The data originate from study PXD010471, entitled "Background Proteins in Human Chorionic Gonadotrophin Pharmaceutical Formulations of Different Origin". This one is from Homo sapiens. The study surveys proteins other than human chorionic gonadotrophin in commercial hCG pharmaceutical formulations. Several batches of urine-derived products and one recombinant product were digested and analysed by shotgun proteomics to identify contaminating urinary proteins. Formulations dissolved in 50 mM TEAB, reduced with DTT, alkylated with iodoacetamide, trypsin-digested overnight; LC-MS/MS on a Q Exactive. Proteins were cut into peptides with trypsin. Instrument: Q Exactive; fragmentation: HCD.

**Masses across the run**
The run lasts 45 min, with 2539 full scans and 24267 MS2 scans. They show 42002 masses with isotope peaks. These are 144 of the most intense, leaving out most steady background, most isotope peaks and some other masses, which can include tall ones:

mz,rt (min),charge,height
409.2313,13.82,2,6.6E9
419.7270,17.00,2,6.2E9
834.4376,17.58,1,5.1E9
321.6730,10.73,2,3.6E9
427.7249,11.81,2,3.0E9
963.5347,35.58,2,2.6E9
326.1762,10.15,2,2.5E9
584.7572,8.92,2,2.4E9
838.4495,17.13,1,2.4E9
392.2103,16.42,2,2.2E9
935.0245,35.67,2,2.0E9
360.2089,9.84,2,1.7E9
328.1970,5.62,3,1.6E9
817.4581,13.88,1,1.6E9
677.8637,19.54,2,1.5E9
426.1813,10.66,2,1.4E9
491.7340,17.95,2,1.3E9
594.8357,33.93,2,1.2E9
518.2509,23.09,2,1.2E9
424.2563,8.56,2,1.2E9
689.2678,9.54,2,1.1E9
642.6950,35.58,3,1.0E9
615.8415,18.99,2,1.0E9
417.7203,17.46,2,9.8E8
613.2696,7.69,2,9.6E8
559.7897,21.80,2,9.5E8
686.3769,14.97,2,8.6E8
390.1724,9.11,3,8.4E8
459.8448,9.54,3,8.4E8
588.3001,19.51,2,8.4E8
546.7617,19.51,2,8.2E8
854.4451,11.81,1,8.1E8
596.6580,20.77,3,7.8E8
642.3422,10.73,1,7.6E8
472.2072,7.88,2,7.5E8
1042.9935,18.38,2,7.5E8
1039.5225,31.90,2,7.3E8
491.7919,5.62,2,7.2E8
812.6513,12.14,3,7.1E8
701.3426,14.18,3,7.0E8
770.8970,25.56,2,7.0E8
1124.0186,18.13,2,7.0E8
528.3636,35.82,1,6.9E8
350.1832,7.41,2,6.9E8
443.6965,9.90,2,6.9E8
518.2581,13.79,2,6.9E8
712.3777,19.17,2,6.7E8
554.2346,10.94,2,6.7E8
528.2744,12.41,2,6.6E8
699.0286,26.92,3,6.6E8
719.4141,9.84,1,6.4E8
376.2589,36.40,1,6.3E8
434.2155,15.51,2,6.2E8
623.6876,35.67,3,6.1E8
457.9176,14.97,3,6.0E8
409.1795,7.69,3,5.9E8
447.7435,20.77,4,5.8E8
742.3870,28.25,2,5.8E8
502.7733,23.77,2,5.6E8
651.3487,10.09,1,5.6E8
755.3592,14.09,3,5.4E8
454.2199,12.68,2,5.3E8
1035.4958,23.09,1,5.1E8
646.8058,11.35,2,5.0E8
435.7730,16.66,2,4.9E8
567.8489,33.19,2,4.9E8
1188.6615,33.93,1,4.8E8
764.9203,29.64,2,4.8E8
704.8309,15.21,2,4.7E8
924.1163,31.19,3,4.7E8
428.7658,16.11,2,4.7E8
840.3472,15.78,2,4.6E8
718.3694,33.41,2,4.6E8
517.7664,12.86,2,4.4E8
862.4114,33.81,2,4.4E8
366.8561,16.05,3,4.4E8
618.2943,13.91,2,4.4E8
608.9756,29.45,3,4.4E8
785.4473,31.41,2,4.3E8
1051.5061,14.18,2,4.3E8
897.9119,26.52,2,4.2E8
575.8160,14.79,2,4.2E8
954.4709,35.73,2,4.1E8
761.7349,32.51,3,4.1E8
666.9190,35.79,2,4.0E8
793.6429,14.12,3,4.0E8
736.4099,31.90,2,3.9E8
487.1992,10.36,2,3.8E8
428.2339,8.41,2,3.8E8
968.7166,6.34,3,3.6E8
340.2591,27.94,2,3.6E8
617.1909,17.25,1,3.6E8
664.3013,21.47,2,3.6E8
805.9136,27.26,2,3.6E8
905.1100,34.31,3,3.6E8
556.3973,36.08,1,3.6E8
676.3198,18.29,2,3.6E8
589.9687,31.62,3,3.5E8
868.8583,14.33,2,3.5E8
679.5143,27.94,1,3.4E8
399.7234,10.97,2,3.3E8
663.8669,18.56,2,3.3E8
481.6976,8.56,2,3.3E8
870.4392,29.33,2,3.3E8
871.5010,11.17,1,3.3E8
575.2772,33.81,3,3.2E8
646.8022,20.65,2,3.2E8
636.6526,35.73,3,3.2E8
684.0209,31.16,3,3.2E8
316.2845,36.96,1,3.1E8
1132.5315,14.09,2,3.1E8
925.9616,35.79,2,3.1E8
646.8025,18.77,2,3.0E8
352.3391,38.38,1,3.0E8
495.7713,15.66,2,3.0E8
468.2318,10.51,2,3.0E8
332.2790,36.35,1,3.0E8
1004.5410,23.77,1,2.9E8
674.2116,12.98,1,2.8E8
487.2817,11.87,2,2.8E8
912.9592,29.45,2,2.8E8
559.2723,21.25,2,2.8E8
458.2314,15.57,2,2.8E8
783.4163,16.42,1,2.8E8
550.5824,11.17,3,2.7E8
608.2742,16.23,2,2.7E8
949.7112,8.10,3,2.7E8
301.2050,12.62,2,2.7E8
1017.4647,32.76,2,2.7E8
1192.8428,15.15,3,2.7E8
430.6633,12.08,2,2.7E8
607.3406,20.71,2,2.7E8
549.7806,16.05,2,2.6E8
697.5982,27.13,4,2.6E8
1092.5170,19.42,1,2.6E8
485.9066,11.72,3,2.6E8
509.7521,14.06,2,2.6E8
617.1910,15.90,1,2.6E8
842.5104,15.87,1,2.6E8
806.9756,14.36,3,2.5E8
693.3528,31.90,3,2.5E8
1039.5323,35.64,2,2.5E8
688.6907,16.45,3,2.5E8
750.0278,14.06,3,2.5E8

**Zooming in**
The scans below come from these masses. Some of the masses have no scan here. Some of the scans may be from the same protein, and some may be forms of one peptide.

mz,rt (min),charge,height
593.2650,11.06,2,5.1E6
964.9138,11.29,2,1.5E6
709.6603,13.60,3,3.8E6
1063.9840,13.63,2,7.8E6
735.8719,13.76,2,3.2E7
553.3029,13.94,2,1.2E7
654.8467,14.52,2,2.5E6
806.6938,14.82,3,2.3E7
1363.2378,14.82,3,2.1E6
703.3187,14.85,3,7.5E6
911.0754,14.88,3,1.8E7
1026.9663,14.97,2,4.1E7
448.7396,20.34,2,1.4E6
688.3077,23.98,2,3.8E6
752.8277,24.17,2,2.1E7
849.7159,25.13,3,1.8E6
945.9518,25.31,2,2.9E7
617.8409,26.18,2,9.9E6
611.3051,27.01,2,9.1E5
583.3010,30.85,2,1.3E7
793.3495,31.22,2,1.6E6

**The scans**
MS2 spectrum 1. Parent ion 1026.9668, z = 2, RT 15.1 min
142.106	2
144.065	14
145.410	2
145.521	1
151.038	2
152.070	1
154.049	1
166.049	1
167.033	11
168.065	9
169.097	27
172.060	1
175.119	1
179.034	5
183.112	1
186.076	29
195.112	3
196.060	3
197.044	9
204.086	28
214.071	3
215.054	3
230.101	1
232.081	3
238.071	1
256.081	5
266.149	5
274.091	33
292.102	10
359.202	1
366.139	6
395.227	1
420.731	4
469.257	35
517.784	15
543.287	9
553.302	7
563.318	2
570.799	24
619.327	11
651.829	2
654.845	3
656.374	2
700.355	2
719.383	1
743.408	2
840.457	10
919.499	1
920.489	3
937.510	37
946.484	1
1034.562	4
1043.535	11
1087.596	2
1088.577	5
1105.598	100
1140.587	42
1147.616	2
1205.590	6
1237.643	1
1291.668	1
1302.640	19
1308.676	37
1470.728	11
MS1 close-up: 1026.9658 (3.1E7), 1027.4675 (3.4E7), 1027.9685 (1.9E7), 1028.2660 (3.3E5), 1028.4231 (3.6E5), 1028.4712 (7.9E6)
Interpreted peaks:
175.119 → y1
359.202 → y3
543.287 → y5
656.374 → y6
743.408 → y7
840.457 → y8
420.731 → y8^2+
937.510 → y9
469.257 → y9^2+
1034.562 → y10
517.784 → y10^2+
169.097 → b2
266.149 → b3
563.318 → b6
919.499 → y9-H2O
920.489 → y9-NH3
144.065 → oxonium HexNAc fragment
168.065 → oxonium HexNAc-2H2O
186.076 → oxonium HexNAc-H2O
204.086 → oxonium HexNAc
274.091 → oxonium NeuAc-H2O
292.102 → oxonium NeuAc
366.139 → oxonium HexHexNAc
553.302 → Y0^2+
654.845 → Y1^2+
1105.598 → Y0
1308.676 → Y1
195.112 → internal-PP
395.227 → internal-PPSL
Leading candidate: APPPSLPSPSR and O-linked sugar of composition HexNAc1Hex1NeuAc2 (+947.323 Da), position not fixed by the fragments (good)
Source protein: Choriogonadotropin subunit beta variant 2 (CGB2, Q6NT52) (or a close relative)

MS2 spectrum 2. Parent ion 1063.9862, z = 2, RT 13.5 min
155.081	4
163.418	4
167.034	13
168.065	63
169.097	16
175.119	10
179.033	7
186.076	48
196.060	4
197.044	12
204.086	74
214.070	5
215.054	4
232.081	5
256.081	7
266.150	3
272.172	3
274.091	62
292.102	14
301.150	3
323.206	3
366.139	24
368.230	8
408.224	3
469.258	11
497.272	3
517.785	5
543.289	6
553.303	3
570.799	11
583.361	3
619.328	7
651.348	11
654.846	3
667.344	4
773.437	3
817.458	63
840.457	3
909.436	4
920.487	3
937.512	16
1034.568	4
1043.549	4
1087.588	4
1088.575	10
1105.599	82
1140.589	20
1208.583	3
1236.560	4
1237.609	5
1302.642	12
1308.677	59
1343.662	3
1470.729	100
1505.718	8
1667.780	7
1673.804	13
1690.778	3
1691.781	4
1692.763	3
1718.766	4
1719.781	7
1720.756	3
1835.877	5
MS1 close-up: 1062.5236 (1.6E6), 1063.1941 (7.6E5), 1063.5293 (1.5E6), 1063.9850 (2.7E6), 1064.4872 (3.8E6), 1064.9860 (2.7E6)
Interpreted peaks:
175.119 → y1
543.289 → y5
840.457 → y8
937.512 → y9
469.258 → y9^2+
1034.568 → y10
517.785 → y10^2+
169.097 → b2
266.150 → b3
920.487 → y9-NH3
168.065 → oxonium HexNAc-2H2O
186.076 → oxonium HexNAc-H2O
204.086 → oxonium HexNAc
274.091 → oxonium NeuAc-H2O
292.102 → oxonium NeuAc
366.139 → oxonium HexHexNAc
553.303 → Y0^2+
654.846 → Y1^2+
1105.599 → Y0
1308.677 → Y1
Leading candidate: APPPSLPSPSR with O-linked sugar of composition HexNAc2Hex2NeuAc1 (+1021.360 Da) (unlocalised) (good)
Source protein: Choriogonadotropin subunit beta variant 2 (CGB2, Q6NT52) (or a close relative)

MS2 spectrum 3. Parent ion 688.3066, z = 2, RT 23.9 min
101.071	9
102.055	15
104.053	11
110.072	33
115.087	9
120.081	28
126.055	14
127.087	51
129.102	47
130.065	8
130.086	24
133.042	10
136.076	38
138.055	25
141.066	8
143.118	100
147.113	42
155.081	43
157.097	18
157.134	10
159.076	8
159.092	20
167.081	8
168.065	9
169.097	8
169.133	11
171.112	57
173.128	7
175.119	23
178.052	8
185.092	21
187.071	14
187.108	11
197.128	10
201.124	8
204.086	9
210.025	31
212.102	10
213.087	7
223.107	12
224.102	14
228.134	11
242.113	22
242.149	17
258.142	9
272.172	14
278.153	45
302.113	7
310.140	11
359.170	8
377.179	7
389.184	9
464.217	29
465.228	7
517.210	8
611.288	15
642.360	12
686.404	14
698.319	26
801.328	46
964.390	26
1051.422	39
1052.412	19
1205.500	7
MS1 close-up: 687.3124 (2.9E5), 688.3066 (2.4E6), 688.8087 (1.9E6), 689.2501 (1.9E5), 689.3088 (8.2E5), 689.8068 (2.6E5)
Interpreted peaks:
147.113 → y1
278.153 → y2
464.217 → y4
611.288 → y5
698.319 → y6
801.328 → y7
964.390 → y8
1051.422 → y9
1205.500 → y11
171.112 → b2
228.134 → b3
129.102 → y1-H2O
130.086 → y1-NH3
389.184 → y3-H2O
517.210 → y9-H2O^2+
143.118 → a2
127.087 → internal-GP-CO
155.081 → internal-GP
157.097 → internal-PS-CO
159.076 → internal-GE-CO
167.081 → internal-PS-H2O
185.092 → internal-PS
187.071 → internal-GE
224.102 → internal-GPS-H2O
242.113 → internal-GPS
102.055 → Imm-E
104.053 → Imm-M
120.081 → Imm-F
136.076 → Imm-Y
Leading candidate: GLGPSYCSFGEMK (firm)
Source protein: Follitropin subunit beta (FSHB, P01225)

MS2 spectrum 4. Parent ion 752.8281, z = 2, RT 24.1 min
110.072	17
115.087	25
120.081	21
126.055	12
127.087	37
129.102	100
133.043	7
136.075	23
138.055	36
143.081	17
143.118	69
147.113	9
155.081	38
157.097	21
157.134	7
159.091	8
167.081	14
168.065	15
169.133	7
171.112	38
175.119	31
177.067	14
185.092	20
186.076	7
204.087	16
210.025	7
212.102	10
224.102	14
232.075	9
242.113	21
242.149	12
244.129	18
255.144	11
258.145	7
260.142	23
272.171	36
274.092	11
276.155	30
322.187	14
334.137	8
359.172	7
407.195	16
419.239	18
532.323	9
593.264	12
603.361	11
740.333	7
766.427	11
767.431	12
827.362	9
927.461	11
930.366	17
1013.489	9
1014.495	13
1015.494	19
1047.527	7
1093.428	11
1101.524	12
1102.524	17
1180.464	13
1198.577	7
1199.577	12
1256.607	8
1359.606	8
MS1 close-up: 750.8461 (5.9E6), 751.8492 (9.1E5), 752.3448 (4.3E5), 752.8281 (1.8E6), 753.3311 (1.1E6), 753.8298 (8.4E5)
Relative to scan 3, this peptide measures about 129.04 Da heavier. Shared peaks include that scan's b2. Shifted by that mass: scan 3's y1 to 276.155 (y2 here), y2 to 407.195 (y3 here), y4 to 593.264 (y5 here), y5 to 740.333 (y6 here), y6 to 827.362 (y7 here).
Interpreted peaks:
276.155 → y2
407.195 → y3
593.264 → y5
740.333 → y6
827.362 → y7
930.366 → y8
1093.428 → y9
1180.464 → y10
171.112 → b2
258.145 → y2-H2O
143.118 → a2
224.102 → internal-GPS-H2O
242.113 → internal-GPS
334.137 → internal-FGE
120.081 → Imm-F
136.075 → Imm-Y
Leading candidate: GLGPSYCSFGEMKE (firm)
Source protein: Follitropin subunit beta (FSHB, P01225)

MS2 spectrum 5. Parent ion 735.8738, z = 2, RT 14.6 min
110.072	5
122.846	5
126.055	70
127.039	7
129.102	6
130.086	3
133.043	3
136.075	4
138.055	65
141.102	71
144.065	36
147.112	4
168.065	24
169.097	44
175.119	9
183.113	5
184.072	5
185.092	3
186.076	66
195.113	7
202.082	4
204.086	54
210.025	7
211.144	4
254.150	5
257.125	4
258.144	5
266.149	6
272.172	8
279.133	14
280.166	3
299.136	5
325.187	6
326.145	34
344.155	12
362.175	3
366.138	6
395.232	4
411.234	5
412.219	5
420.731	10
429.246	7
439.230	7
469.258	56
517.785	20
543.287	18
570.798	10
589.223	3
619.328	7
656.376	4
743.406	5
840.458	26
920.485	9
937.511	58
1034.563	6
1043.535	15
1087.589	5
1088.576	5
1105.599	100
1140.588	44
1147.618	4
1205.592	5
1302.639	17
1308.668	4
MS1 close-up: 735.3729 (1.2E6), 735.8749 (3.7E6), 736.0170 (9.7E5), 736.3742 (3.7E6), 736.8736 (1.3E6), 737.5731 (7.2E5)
Interpreted peaks:
175.119 → y1
543.287 → y5
656.376 → y6
743.406 → y7
840.458 → y8
420.731 → y8^2+
937.511 → y9
469.258 → y9^2+
1034.563 → y10
517.785 → y10^2+
169.097 → b2
266.149 → b3
412.219 → y8-NH3^2+
920.485 → y9-NH3
141.102 → a2
138.055 → oxonium HexNAc fragment
144.065 → oxonium HexNAc fragment
168.065 → oxonium HexNAc-2H2O
186.076 → oxonium HexNAc-H2O
204.086 → oxonium HexNAc
366.138 → oxonium HexHexNAc
1105.599 → Y0
1308.668 → Y1
185.092 → internal-PS
195.113 → internal-PP
211.144 → internal-LP
395.232 → internal-PPSL
Leading candidate: APPPSLPSPSR with O-linked sugar of composition HexNAc1Hex1 (+365.132 Da) (unlocalised) (good)
Source protein: Choriogonadotropin subunit beta variant 2 (CGB2, Q6NT52) (or a close relative)

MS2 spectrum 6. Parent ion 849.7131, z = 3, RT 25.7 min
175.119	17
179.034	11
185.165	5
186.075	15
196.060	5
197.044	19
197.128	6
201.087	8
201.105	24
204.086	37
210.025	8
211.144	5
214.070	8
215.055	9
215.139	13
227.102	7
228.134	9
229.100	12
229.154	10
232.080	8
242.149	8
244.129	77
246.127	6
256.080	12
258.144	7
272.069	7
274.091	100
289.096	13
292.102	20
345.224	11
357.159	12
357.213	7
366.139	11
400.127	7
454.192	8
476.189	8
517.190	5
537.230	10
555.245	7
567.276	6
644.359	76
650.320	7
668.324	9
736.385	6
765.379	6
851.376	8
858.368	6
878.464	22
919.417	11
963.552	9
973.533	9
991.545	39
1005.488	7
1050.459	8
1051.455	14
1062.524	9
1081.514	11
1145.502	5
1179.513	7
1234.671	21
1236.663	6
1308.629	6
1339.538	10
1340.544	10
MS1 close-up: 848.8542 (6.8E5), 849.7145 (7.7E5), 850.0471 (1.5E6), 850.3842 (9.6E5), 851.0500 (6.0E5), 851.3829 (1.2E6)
Interpreted peaks:
244.129 → y2
357.213 → y3
211.144 → b2
567.276 → b6
668.324 → b7
765.379 → b8
878.464 → b9
991.545 → b10
227.102 → y2-NH3
650.320 → b7-H2O
973.533 → b10-H2O
963.552 → a10
186.075 → oxonium HexNAc-H2O
204.086 → oxonium HexNAc
274.091 → oxonium NeuAc-H2O
292.102 → oxonium NeuAc
366.139 → oxonium HexHexNAc
1234.671 → Y0
454.192 → internal-PGPSD
Leading candidate: LPGPSDTPILPQ with O-linked sugar of composition HexNAc2Hex2NeuAc2 (+1312.455 Da); the site is not settled (good)
Source protein: Choriogonadotropin subunit beta variant 2 (CGB2, Q6NT52) (or a close relative)

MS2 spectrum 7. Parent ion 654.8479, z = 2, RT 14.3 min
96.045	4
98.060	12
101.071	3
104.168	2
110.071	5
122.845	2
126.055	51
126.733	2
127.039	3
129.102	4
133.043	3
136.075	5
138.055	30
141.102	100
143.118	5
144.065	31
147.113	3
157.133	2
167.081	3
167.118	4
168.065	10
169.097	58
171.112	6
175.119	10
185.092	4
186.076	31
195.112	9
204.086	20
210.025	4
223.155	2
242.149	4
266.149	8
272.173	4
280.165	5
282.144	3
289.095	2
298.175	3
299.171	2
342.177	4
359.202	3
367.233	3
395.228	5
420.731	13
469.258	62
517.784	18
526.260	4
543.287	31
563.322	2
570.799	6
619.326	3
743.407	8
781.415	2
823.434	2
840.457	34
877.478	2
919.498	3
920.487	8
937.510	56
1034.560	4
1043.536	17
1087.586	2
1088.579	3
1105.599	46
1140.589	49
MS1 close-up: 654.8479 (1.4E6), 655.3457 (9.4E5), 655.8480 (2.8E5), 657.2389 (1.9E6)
Interpreted peaks:
175.119 → y1
359.202 → y3
543.287 → y5
743.407 → y7
840.457 → y8
420.731 → y8^2+
937.510 → y9
469.258 → y9^2+
1034.560 → y10
517.784 → y10^2+
169.097 → b2
266.149 → b3
563.322 → b6
342.177 → y3-NH3
526.260 → y5-NH3
823.434 → y8-NH3
919.498 → y9-H2O
920.487 → y9-NH3
141.102 → a2
138.055 → oxonium HexNAc fragment
144.065 → oxonium HexNAc fragment
168.065 → oxonium HexNAc-2H2O
186.076 → oxonium HexNAc-H2O
204.086 → oxonium HexNAc
1105.599 → Y0
167.081 → internal-PS-H2O
167.118 → internal-PP-CO
185.092 → internal-PS
195.112 → internal-PP
280.165 → internal-PSL-H2O
282.144 → internal-PPS
298.175 → internal-PSL
395.228 → internal-PPSL
Leading candidate: APPPSLPSPSR with O-linked sugar of composition HexNAc1 (+203.079 Da) (unlocalised) (good)
Source protein: Choriogonadotropin subunit beta variant 2 (CGB2, Q6NT52) (or a close relative)

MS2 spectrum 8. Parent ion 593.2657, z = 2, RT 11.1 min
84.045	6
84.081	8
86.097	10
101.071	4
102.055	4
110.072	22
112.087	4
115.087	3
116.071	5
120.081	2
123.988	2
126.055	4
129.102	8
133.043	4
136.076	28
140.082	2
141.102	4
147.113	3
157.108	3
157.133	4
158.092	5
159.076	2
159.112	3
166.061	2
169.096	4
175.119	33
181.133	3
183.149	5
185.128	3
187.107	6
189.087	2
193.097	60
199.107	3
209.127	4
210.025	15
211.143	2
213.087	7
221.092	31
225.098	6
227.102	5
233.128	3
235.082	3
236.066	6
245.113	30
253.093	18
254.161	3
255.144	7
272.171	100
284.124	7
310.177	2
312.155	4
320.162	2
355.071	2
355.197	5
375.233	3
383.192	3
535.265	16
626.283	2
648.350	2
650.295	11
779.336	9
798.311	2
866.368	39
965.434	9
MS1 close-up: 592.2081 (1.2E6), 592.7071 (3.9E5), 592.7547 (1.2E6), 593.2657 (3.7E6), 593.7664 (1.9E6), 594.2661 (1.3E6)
Interpreted peaks:
175.119 → y1
375.233 → y3
535.265 → y4
650.295 → y5
779.336 → y6
866.368 → y7
965.434 → y8
221.092 → b2
320.162 → b3
157.108 → y1-H2O
158.092 → y1-NH3
193.097 → a2
159.112 → internal-VS-CO
169.096 → internal-VS-H2O
187.107 → internal-VS
84.045 → Imm-E-H2O
86.097 → Imm-L/I
102.055 → Imm-E
112.087 → Imm-R-NH3
133.043 → Imm-C(cam)
136.076 → Imm-Y
Leading candidate: GYVSEDC(cam)SIR (firm)
Source protein: Tenascin-X (TNXB, P22105)

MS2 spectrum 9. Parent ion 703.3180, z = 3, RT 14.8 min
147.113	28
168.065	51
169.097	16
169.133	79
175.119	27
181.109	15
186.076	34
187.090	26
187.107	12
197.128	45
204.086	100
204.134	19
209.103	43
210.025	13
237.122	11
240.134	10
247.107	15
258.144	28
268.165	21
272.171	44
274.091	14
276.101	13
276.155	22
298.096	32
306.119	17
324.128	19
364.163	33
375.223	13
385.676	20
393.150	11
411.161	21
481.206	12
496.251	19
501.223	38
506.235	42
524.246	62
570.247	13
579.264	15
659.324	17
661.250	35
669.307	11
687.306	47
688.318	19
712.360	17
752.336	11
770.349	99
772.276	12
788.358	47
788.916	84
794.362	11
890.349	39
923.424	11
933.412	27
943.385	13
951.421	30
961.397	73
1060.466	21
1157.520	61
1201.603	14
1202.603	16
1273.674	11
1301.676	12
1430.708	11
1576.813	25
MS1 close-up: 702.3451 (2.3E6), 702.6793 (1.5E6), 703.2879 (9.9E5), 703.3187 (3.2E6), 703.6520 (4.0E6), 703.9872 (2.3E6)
Interpreted peaks:
147.113 → y1
204.134 → y2
364.163 → y3
501.223 → y4
661.250 → y5
890.349 → y7
961.397 → y8
481.206 → y8^2+
1060.466 → y9
1157.520 → y10
579.264 → y10^2+
209.103 → b2
324.128 → b3
411.161 → b4
524.246 → b5
687.306 → b6
788.358 → b7
951.421 → b8
187.107 → y2-NH3
772.276 → y6-NH3
943.385 → y8-H2O
306.119 → b3-H2O
393.150 → b4-H2O
506.235 → b5-H2O
669.307 → b6-H2O
770.349 → b7-H2O
385.676 → b7-H2O^2+
933.412 → b8-H2O
181.109 → a2
496.251 → a5
923.424 → a8
169.133 → internal-PV-CO
197.128 → internal-PV
268.165 → internal-PVA
298.096 → internal-C(cam)H
Leading candidate: HADSLYTYPVATQC(cam)HC(cam)GK (firm)
Source protein: Follitropin subunit beta (FSHB, P01225)

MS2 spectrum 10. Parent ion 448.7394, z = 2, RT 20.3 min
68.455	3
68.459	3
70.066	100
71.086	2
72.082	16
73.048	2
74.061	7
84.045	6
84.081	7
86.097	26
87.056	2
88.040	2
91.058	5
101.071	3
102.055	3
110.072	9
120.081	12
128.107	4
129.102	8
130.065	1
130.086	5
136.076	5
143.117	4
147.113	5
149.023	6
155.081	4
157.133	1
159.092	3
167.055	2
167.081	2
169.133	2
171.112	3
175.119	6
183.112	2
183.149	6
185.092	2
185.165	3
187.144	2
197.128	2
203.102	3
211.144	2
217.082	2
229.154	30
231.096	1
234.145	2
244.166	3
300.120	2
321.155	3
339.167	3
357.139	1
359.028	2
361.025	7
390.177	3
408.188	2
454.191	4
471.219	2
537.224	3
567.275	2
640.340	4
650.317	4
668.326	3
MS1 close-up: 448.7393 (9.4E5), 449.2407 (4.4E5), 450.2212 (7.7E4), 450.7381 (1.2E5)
Interpreted peaks: none
Leading candidate: not identified

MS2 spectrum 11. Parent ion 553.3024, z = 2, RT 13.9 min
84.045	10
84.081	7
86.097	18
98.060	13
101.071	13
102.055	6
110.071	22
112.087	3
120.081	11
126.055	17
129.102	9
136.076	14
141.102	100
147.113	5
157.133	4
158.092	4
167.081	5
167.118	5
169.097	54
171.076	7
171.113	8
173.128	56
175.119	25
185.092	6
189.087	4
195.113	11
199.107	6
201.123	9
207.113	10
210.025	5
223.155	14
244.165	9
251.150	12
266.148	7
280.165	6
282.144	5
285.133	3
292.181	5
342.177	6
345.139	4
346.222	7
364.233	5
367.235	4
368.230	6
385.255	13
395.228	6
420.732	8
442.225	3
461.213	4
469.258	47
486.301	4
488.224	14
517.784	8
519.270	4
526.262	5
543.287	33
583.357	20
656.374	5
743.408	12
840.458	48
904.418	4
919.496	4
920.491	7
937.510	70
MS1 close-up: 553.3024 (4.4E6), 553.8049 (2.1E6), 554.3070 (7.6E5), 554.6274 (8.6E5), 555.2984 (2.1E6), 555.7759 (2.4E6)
Interpreted peaks:
175.119 → y1
543.287 → y5
656.374 → y6
743.408 → y7
840.458 → y8
420.732 → y8^2+
937.510 → y9
469.258 → y9^2+
517.784 → y10^2+
169.097 → b2
266.148 → b3
158.092 → y1-NH3
342.177 → y3-NH3
526.262 → y5-NH3
919.496 → y9-H2O
920.491 → y9-NH3
141.102 → a2
167.081 → internal-PS-H2O
167.118 → internal-PP-CO
173.128 → internal-SL-CO
185.092 → internal-PS
195.113 → internal-PP
201.123 → internal-SL
282.144 → internal-PPS
395.228 → internal-PPSL
86.097 → Imm-L/I
112.087 → Imm-R-NH3
Leading candidate: APPPSLPSPSR (firm)
Source protein: Choriogonadotropin subunit beta variant 2 (CGB2, Q6NT52) (or a close relative)

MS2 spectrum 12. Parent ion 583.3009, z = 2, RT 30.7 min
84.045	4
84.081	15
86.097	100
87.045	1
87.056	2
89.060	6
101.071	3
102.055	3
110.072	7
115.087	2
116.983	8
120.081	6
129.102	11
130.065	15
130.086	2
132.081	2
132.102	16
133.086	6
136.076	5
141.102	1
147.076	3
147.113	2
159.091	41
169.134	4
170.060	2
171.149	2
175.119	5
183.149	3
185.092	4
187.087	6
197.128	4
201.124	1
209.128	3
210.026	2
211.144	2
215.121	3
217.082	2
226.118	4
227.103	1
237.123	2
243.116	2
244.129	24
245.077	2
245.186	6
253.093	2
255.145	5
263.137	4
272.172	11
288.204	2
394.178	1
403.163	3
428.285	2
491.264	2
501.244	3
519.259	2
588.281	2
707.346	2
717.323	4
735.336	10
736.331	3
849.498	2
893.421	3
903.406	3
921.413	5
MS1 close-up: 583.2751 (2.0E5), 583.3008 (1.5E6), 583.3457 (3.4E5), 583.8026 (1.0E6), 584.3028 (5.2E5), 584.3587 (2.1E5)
Interpreted peaks:
132.102 → y1
245.186 → y2
519.259 → b5
735.336 → b7
921.413 → b8
403.163 → b4-NH3
501.244 → b5-H2O
588.281 → b6-H2O
717.323 → b7-H2O
903.406 → b8-H2O
491.264 → a5
893.421 → a8
217.082 → internal-SE
84.045 → Imm-E-H2O
84.081 → Imm-K-NH3
86.097 → Imm-L/I
102.055 → Imm-E
159.091 → Imm-W
Leading candidate: KTCSVSEWII (fair)
Source protein: Beta-microseminoprotein (MSMB, P08118), if the peptide is right

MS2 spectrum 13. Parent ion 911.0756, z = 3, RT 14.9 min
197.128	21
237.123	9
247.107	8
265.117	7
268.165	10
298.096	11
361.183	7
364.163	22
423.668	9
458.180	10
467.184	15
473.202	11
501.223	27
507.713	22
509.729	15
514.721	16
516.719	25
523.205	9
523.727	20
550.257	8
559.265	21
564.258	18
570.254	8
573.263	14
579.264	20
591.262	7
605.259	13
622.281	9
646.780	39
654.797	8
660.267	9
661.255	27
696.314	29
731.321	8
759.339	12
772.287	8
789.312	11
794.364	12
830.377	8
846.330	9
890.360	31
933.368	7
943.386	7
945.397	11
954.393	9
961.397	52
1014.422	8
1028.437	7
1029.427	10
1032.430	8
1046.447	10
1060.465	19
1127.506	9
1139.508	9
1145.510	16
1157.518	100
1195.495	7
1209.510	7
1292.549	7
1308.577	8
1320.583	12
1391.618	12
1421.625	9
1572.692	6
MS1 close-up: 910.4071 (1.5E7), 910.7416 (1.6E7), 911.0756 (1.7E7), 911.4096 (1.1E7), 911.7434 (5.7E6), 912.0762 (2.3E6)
Interpreted peaks:
364.163 → y3
501.223 → y4
661.255 → y5
789.312 → y6
890.360 → y7
961.397 → y8
1060.465 → y9
1157.518 → y10
579.264 → y10^2+
1320.583 → y11
1421.625 → y12
197.128 → b2
622.281 → b6
759.339 → b7
830.377 → b8
945.397 → b9
473.202 → b9^2+
1032.430 → b10
516.719 → b10^2+
1145.510 → b11
573.263 → b11^2+
1308.577 → b12
654.797 → b12^2+
1572.692 → b14
772.287 → y6-NH3
943.386 → y8-H2O
1139.508 → y10-H2O
570.254 → y10-H2O^2+
1014.422 → b10-H2O
507.713 → b10-H2O^2+
1127.506 → b11-H2O
564.258 → b11-H2O^2+
1391.618 → b13-H2O
696.314 → b13-H2O^2+
237.123 → internal-YT-CO
247.107 → internal-YT-H2O
265.117 → internal-YT
268.165 → internal-PVA
298.096 → internal-C(cam)H
523.205 → internal-PGC(cam)AH
660.267 → internal-PGC(cam)AHH
Leading candidate: VPGC(cam)AHHADSLYTYPVATQC(cam)HC(cam)GK with an M+2 precursor (firm)
Source protein: Follitropin subunit beta (FSHB, P01225)

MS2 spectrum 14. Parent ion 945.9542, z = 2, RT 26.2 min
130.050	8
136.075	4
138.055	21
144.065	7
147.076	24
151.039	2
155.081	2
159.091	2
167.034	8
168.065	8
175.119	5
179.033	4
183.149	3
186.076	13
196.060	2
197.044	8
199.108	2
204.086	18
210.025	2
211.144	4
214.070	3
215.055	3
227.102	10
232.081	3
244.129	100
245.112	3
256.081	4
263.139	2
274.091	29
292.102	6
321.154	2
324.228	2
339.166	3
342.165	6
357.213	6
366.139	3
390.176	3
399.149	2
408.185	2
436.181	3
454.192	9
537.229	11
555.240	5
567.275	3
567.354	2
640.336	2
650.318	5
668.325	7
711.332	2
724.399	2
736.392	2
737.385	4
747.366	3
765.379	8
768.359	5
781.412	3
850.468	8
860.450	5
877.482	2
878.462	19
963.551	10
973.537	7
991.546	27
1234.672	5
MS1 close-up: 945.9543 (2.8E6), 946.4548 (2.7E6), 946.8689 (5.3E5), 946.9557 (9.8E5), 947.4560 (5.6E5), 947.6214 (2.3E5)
Interpreted peaks:
147.076 → y1
244.129 → y2
357.213 → y3
567.354 → y5
211.144 → b2
567.275 → b6
668.325 → b7
765.379 → b8
878.462 → b9
991.546 → b10
130.050 → y1-NH3
227.102 → y2-NH3
650.318 → b7-H2O
747.366 → b8-H2O
860.450 → b9-H2O
973.537 → b10-H2O
183.149 → a2
737.385 → a8
850.468 → a9
963.551 → a10
138.055 → oxonium HexNAc fragment
144.065 → oxonium HexNAc fragment
168.065 → oxonium HexNAc-2H2O
186.076 → oxonium HexNAc-H2O
204.086 → oxonium HexNAc
274.091 → oxonium NeuAc-H2O
292.102 → oxonium NeuAc
366.139 → oxonium HexHexNAc
1234.672 → Y0
155.081 → internal-PG
199.108 → internal-TP
324.228 → internal-PIL
339.166 → internal-PGPS
454.192 → internal-PGPSD
555.240 → internal-PGPSDT
Leading candidate: LPGPSDTPILPQ + O-linked sugar of composition HexNAc1Hex1NeuAc1 (+656.228 Da) (site open) (good)
Source protein: Choriogonadotropin subunit beta variant 2 (CGB2, Q6NT52) (or a close relative)

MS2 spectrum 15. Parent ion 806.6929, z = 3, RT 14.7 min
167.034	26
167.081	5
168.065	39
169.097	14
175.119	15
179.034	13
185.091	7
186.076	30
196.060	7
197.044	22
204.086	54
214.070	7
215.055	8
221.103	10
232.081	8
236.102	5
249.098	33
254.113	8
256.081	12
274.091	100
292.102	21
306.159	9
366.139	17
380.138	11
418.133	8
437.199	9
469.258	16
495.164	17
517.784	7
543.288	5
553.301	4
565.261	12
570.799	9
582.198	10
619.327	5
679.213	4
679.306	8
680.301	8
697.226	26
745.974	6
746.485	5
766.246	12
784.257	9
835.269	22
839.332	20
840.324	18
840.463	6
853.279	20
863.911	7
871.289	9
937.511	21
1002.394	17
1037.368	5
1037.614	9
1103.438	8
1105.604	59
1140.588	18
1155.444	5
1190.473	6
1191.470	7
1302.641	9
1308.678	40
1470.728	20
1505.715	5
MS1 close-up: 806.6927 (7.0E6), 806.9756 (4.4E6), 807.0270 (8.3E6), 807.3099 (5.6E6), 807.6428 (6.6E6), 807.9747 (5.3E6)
Interpreted peaks:
175.119 → y1
543.288 → y5
840.463 → y8
937.511 → y9
469.258 → y9^2+
517.784 → y10^2+
169.097 → b2
168.065 → oxonium HexNAc-2H2O
186.076 → oxonium HexNAc-H2O
204.086 → oxonium HexNAc
274.091 → oxonium NeuAc-H2O
292.102 → oxonium NeuAc
366.139 → oxonium HexHexNAc
553.301 → Y0^2+
1105.604 → Y0
1308.678 → Y1
167.081 → internal-PS-H2O
185.091 → internal-PS
Leading candidate: APPPSLPSPSR + O-linked sugar of composition HexNAc2Hex2NeuAc2 (+1312.455 Da) (site open) (good)
Source protein: Choriogonadotropin subunit beta variant 2 (CGB2, Q6NT52) (or a close relative)

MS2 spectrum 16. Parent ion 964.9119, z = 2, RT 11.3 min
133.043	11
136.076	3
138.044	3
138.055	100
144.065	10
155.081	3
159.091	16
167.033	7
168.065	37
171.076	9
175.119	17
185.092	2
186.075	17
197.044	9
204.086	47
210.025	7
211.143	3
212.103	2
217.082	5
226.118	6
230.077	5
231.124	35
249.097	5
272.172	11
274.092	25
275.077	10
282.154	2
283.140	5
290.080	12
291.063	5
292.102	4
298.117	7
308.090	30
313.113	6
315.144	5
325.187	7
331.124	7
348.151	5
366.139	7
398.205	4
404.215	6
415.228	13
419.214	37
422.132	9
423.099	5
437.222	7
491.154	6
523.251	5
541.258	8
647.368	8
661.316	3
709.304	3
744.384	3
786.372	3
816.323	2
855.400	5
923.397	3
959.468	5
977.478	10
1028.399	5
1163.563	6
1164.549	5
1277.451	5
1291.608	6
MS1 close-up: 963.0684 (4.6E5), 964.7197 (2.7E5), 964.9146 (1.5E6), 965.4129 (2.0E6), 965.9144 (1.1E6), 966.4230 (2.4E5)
Interpreted peaks:
308.090 → y2
422.132 → y3
437.222 → b4
647.368 → b6
977.478 → b9
1163.563 → b10
1291.608 → b11
290.080 → y2-H2O
282.154 → b3-H2O
283.140 → b3-NH3
419.214 → b4-H2O
744.384 → b7-NH3
959.468 → b9-H2O
272.172 → a3
313.113 → internal-NSE-H2O
325.187 → internal-PIN
331.124 → internal-NSE
491.154 → internal-TDNC(cam)
541.258 → internal-PINSE
133.043 → Imm-C(cam)
159.091 → Imm-W
Leading candidate: GNKHPINSEWQTDNC(cam)E (good)
Source protein: Beta-microseminoprotein (MSMB, P08118)

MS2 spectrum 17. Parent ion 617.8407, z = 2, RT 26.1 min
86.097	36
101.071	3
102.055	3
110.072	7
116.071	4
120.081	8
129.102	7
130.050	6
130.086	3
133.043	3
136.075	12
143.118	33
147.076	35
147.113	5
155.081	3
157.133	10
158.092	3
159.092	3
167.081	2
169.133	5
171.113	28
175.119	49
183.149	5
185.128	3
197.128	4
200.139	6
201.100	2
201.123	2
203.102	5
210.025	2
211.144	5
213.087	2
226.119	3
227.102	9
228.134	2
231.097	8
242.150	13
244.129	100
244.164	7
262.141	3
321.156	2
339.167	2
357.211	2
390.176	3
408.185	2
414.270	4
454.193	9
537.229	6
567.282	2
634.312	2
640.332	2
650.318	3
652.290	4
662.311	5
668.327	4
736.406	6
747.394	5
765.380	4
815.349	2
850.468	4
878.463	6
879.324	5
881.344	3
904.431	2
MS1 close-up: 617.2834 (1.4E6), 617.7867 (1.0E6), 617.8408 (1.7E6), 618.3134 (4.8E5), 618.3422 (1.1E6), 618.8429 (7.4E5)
Interpreted peaks:
147.076 → y1
244.129 → y2
357.211 → y3
211.144 → b2
567.282 → b6
668.327 → b7
765.380 → b8
878.463 → b9
130.050 → y1-NH3
226.119 → y2-H2O
227.102 → y2-NH3
650.318 → b7-H2O
183.149 → a2
640.332 → a7
850.468 → a9
155.081 → internal-PG
339.167 → internal-PGPS
454.193 → internal-PGPSD
86.097 → Imm-L/I
101.071 → Imm-Q
Leading candidate: LPGPSDTPILPQ (firm)
Source protein: Choriogonadotropin subunit beta variant 2 (CGB2, Q6NT52) (or a close relative)

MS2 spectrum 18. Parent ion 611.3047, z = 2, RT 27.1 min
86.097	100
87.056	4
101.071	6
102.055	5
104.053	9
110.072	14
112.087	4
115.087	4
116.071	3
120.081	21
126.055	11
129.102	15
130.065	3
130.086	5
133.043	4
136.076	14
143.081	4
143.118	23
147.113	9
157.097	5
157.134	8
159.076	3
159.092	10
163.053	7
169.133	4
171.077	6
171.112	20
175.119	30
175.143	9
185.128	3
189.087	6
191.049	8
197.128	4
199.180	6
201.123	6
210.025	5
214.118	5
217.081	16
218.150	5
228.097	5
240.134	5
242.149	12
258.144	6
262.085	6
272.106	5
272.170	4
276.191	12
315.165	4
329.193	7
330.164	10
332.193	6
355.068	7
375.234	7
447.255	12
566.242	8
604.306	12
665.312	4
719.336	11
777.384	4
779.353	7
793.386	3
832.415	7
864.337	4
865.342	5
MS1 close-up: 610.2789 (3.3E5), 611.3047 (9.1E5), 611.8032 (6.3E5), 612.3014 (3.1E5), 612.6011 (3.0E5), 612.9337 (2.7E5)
Interpreted peaks:
147.113 → y1
218.150 → y2
332.193 → y3
566.242 → y5
665.312 → y6
779.353 → y7
217.081 → b2
330.164 → b3
129.102 → y1-H2O
130.086 → y1-NH3
201.123 → y2-NH3
315.165 → y3-NH3
189.087 → a2
86.097 → Imm-L/I
87.056 → Imm-N
104.053 → Imm-M
Leading candidate: TDLLNVCMNAK (firm)
Source protein: Folate receptor gamma (FOLR3, P41439)

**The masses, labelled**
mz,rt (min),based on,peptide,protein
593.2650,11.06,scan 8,GYVSEDC(cam)SIR,TNXB
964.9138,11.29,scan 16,GNKHPINSEWQTDNC(cam)E,MSMB
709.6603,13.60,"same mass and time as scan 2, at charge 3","APPPSLPSPSR, carrying O-linked sugar of composition HexNAc2Hex2NeuAc1 (+1021.360 Da) at an undetermined site",CGB2 (or a close relative)
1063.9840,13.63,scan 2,"APPPSLPSPSR plus O-linked sugar of composition HexNAc2Hex2NeuAc1 (+1021.360 Da), site not determined",CGB2 (or a close relative)
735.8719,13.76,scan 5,APPPSLPSPSR with O-linked sugar of composition HexNAc1Hex1 (+365.132 Da); the site is not settled,CGB2 (or a close relative)
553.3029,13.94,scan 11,APPPSLPSPSR,CGB2 (or a close relative)
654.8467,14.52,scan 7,APPPSLPSPSR with O-linked sugar of composition HexNAc1 (+203.079 Da); the site is not settled,CGB2 (or a close relative)
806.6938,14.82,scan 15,APPPSLPSPSR with O-linked sugar of composition HexNAc2Hex2NeuAc2 (+1312.455 Da) (unlocalised),CGB2 (or a close relative)
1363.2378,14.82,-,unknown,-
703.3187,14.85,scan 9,HADSLYTYPVATQC(cam)HC(cam)GK,FSHB
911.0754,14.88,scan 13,VPGC(cam)AHHADSLYTYPVATQC(cam)HC(cam)GK with an M+2 precursor,FSHB
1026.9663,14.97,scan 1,APPPSLPSPSR with O-linked sugar of composition HexNAc1Hex1NeuAc2 (+947.323 Da) (unlocalised),CGB2 (or a close relative)
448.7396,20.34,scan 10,unknown,-
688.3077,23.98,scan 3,GLGPSYCSFGEMK,FSHB
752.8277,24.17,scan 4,GLGPSYCSFGEMKE,FSHB
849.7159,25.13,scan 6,LPGPSDTPILPQ + O-linked sugar of composition HexNAc2Hex2NeuAc2 (+1312.455 Da) (site open),CGB2 (or a close relative)
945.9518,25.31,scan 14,"LPGPSDTPILPQ and O-linked sugar of composition HexNAc1Hex1NeuAc1 (+656.228 Da), position not fixed by the fragments",CGB2 (or a close relative)
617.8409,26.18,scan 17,LPGPSDTPILPQ,CGB2 (or a close relative)
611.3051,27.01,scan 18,TDLLNVCMNAK,FOLR3
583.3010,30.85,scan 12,KTCSVSEWII (uncertain),"MSMB, if the peptide is right"
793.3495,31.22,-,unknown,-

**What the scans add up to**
- Scans 1, 2, 5, 6, 7, 11, 14, 15 and 17: 2 peptides of Choriogonadotropin subunit beta variant 2 (CGB2, Q6NT52). These scans cover residues 141-163 of its 163 residues. Each could also come from a close relative.
- Scans 3, 4, 9 and 13: 4 peptides of Follitropin subunit beta (FSHB, P01225). These scans cover residues 81-104 and 116-129 of its 129 residues.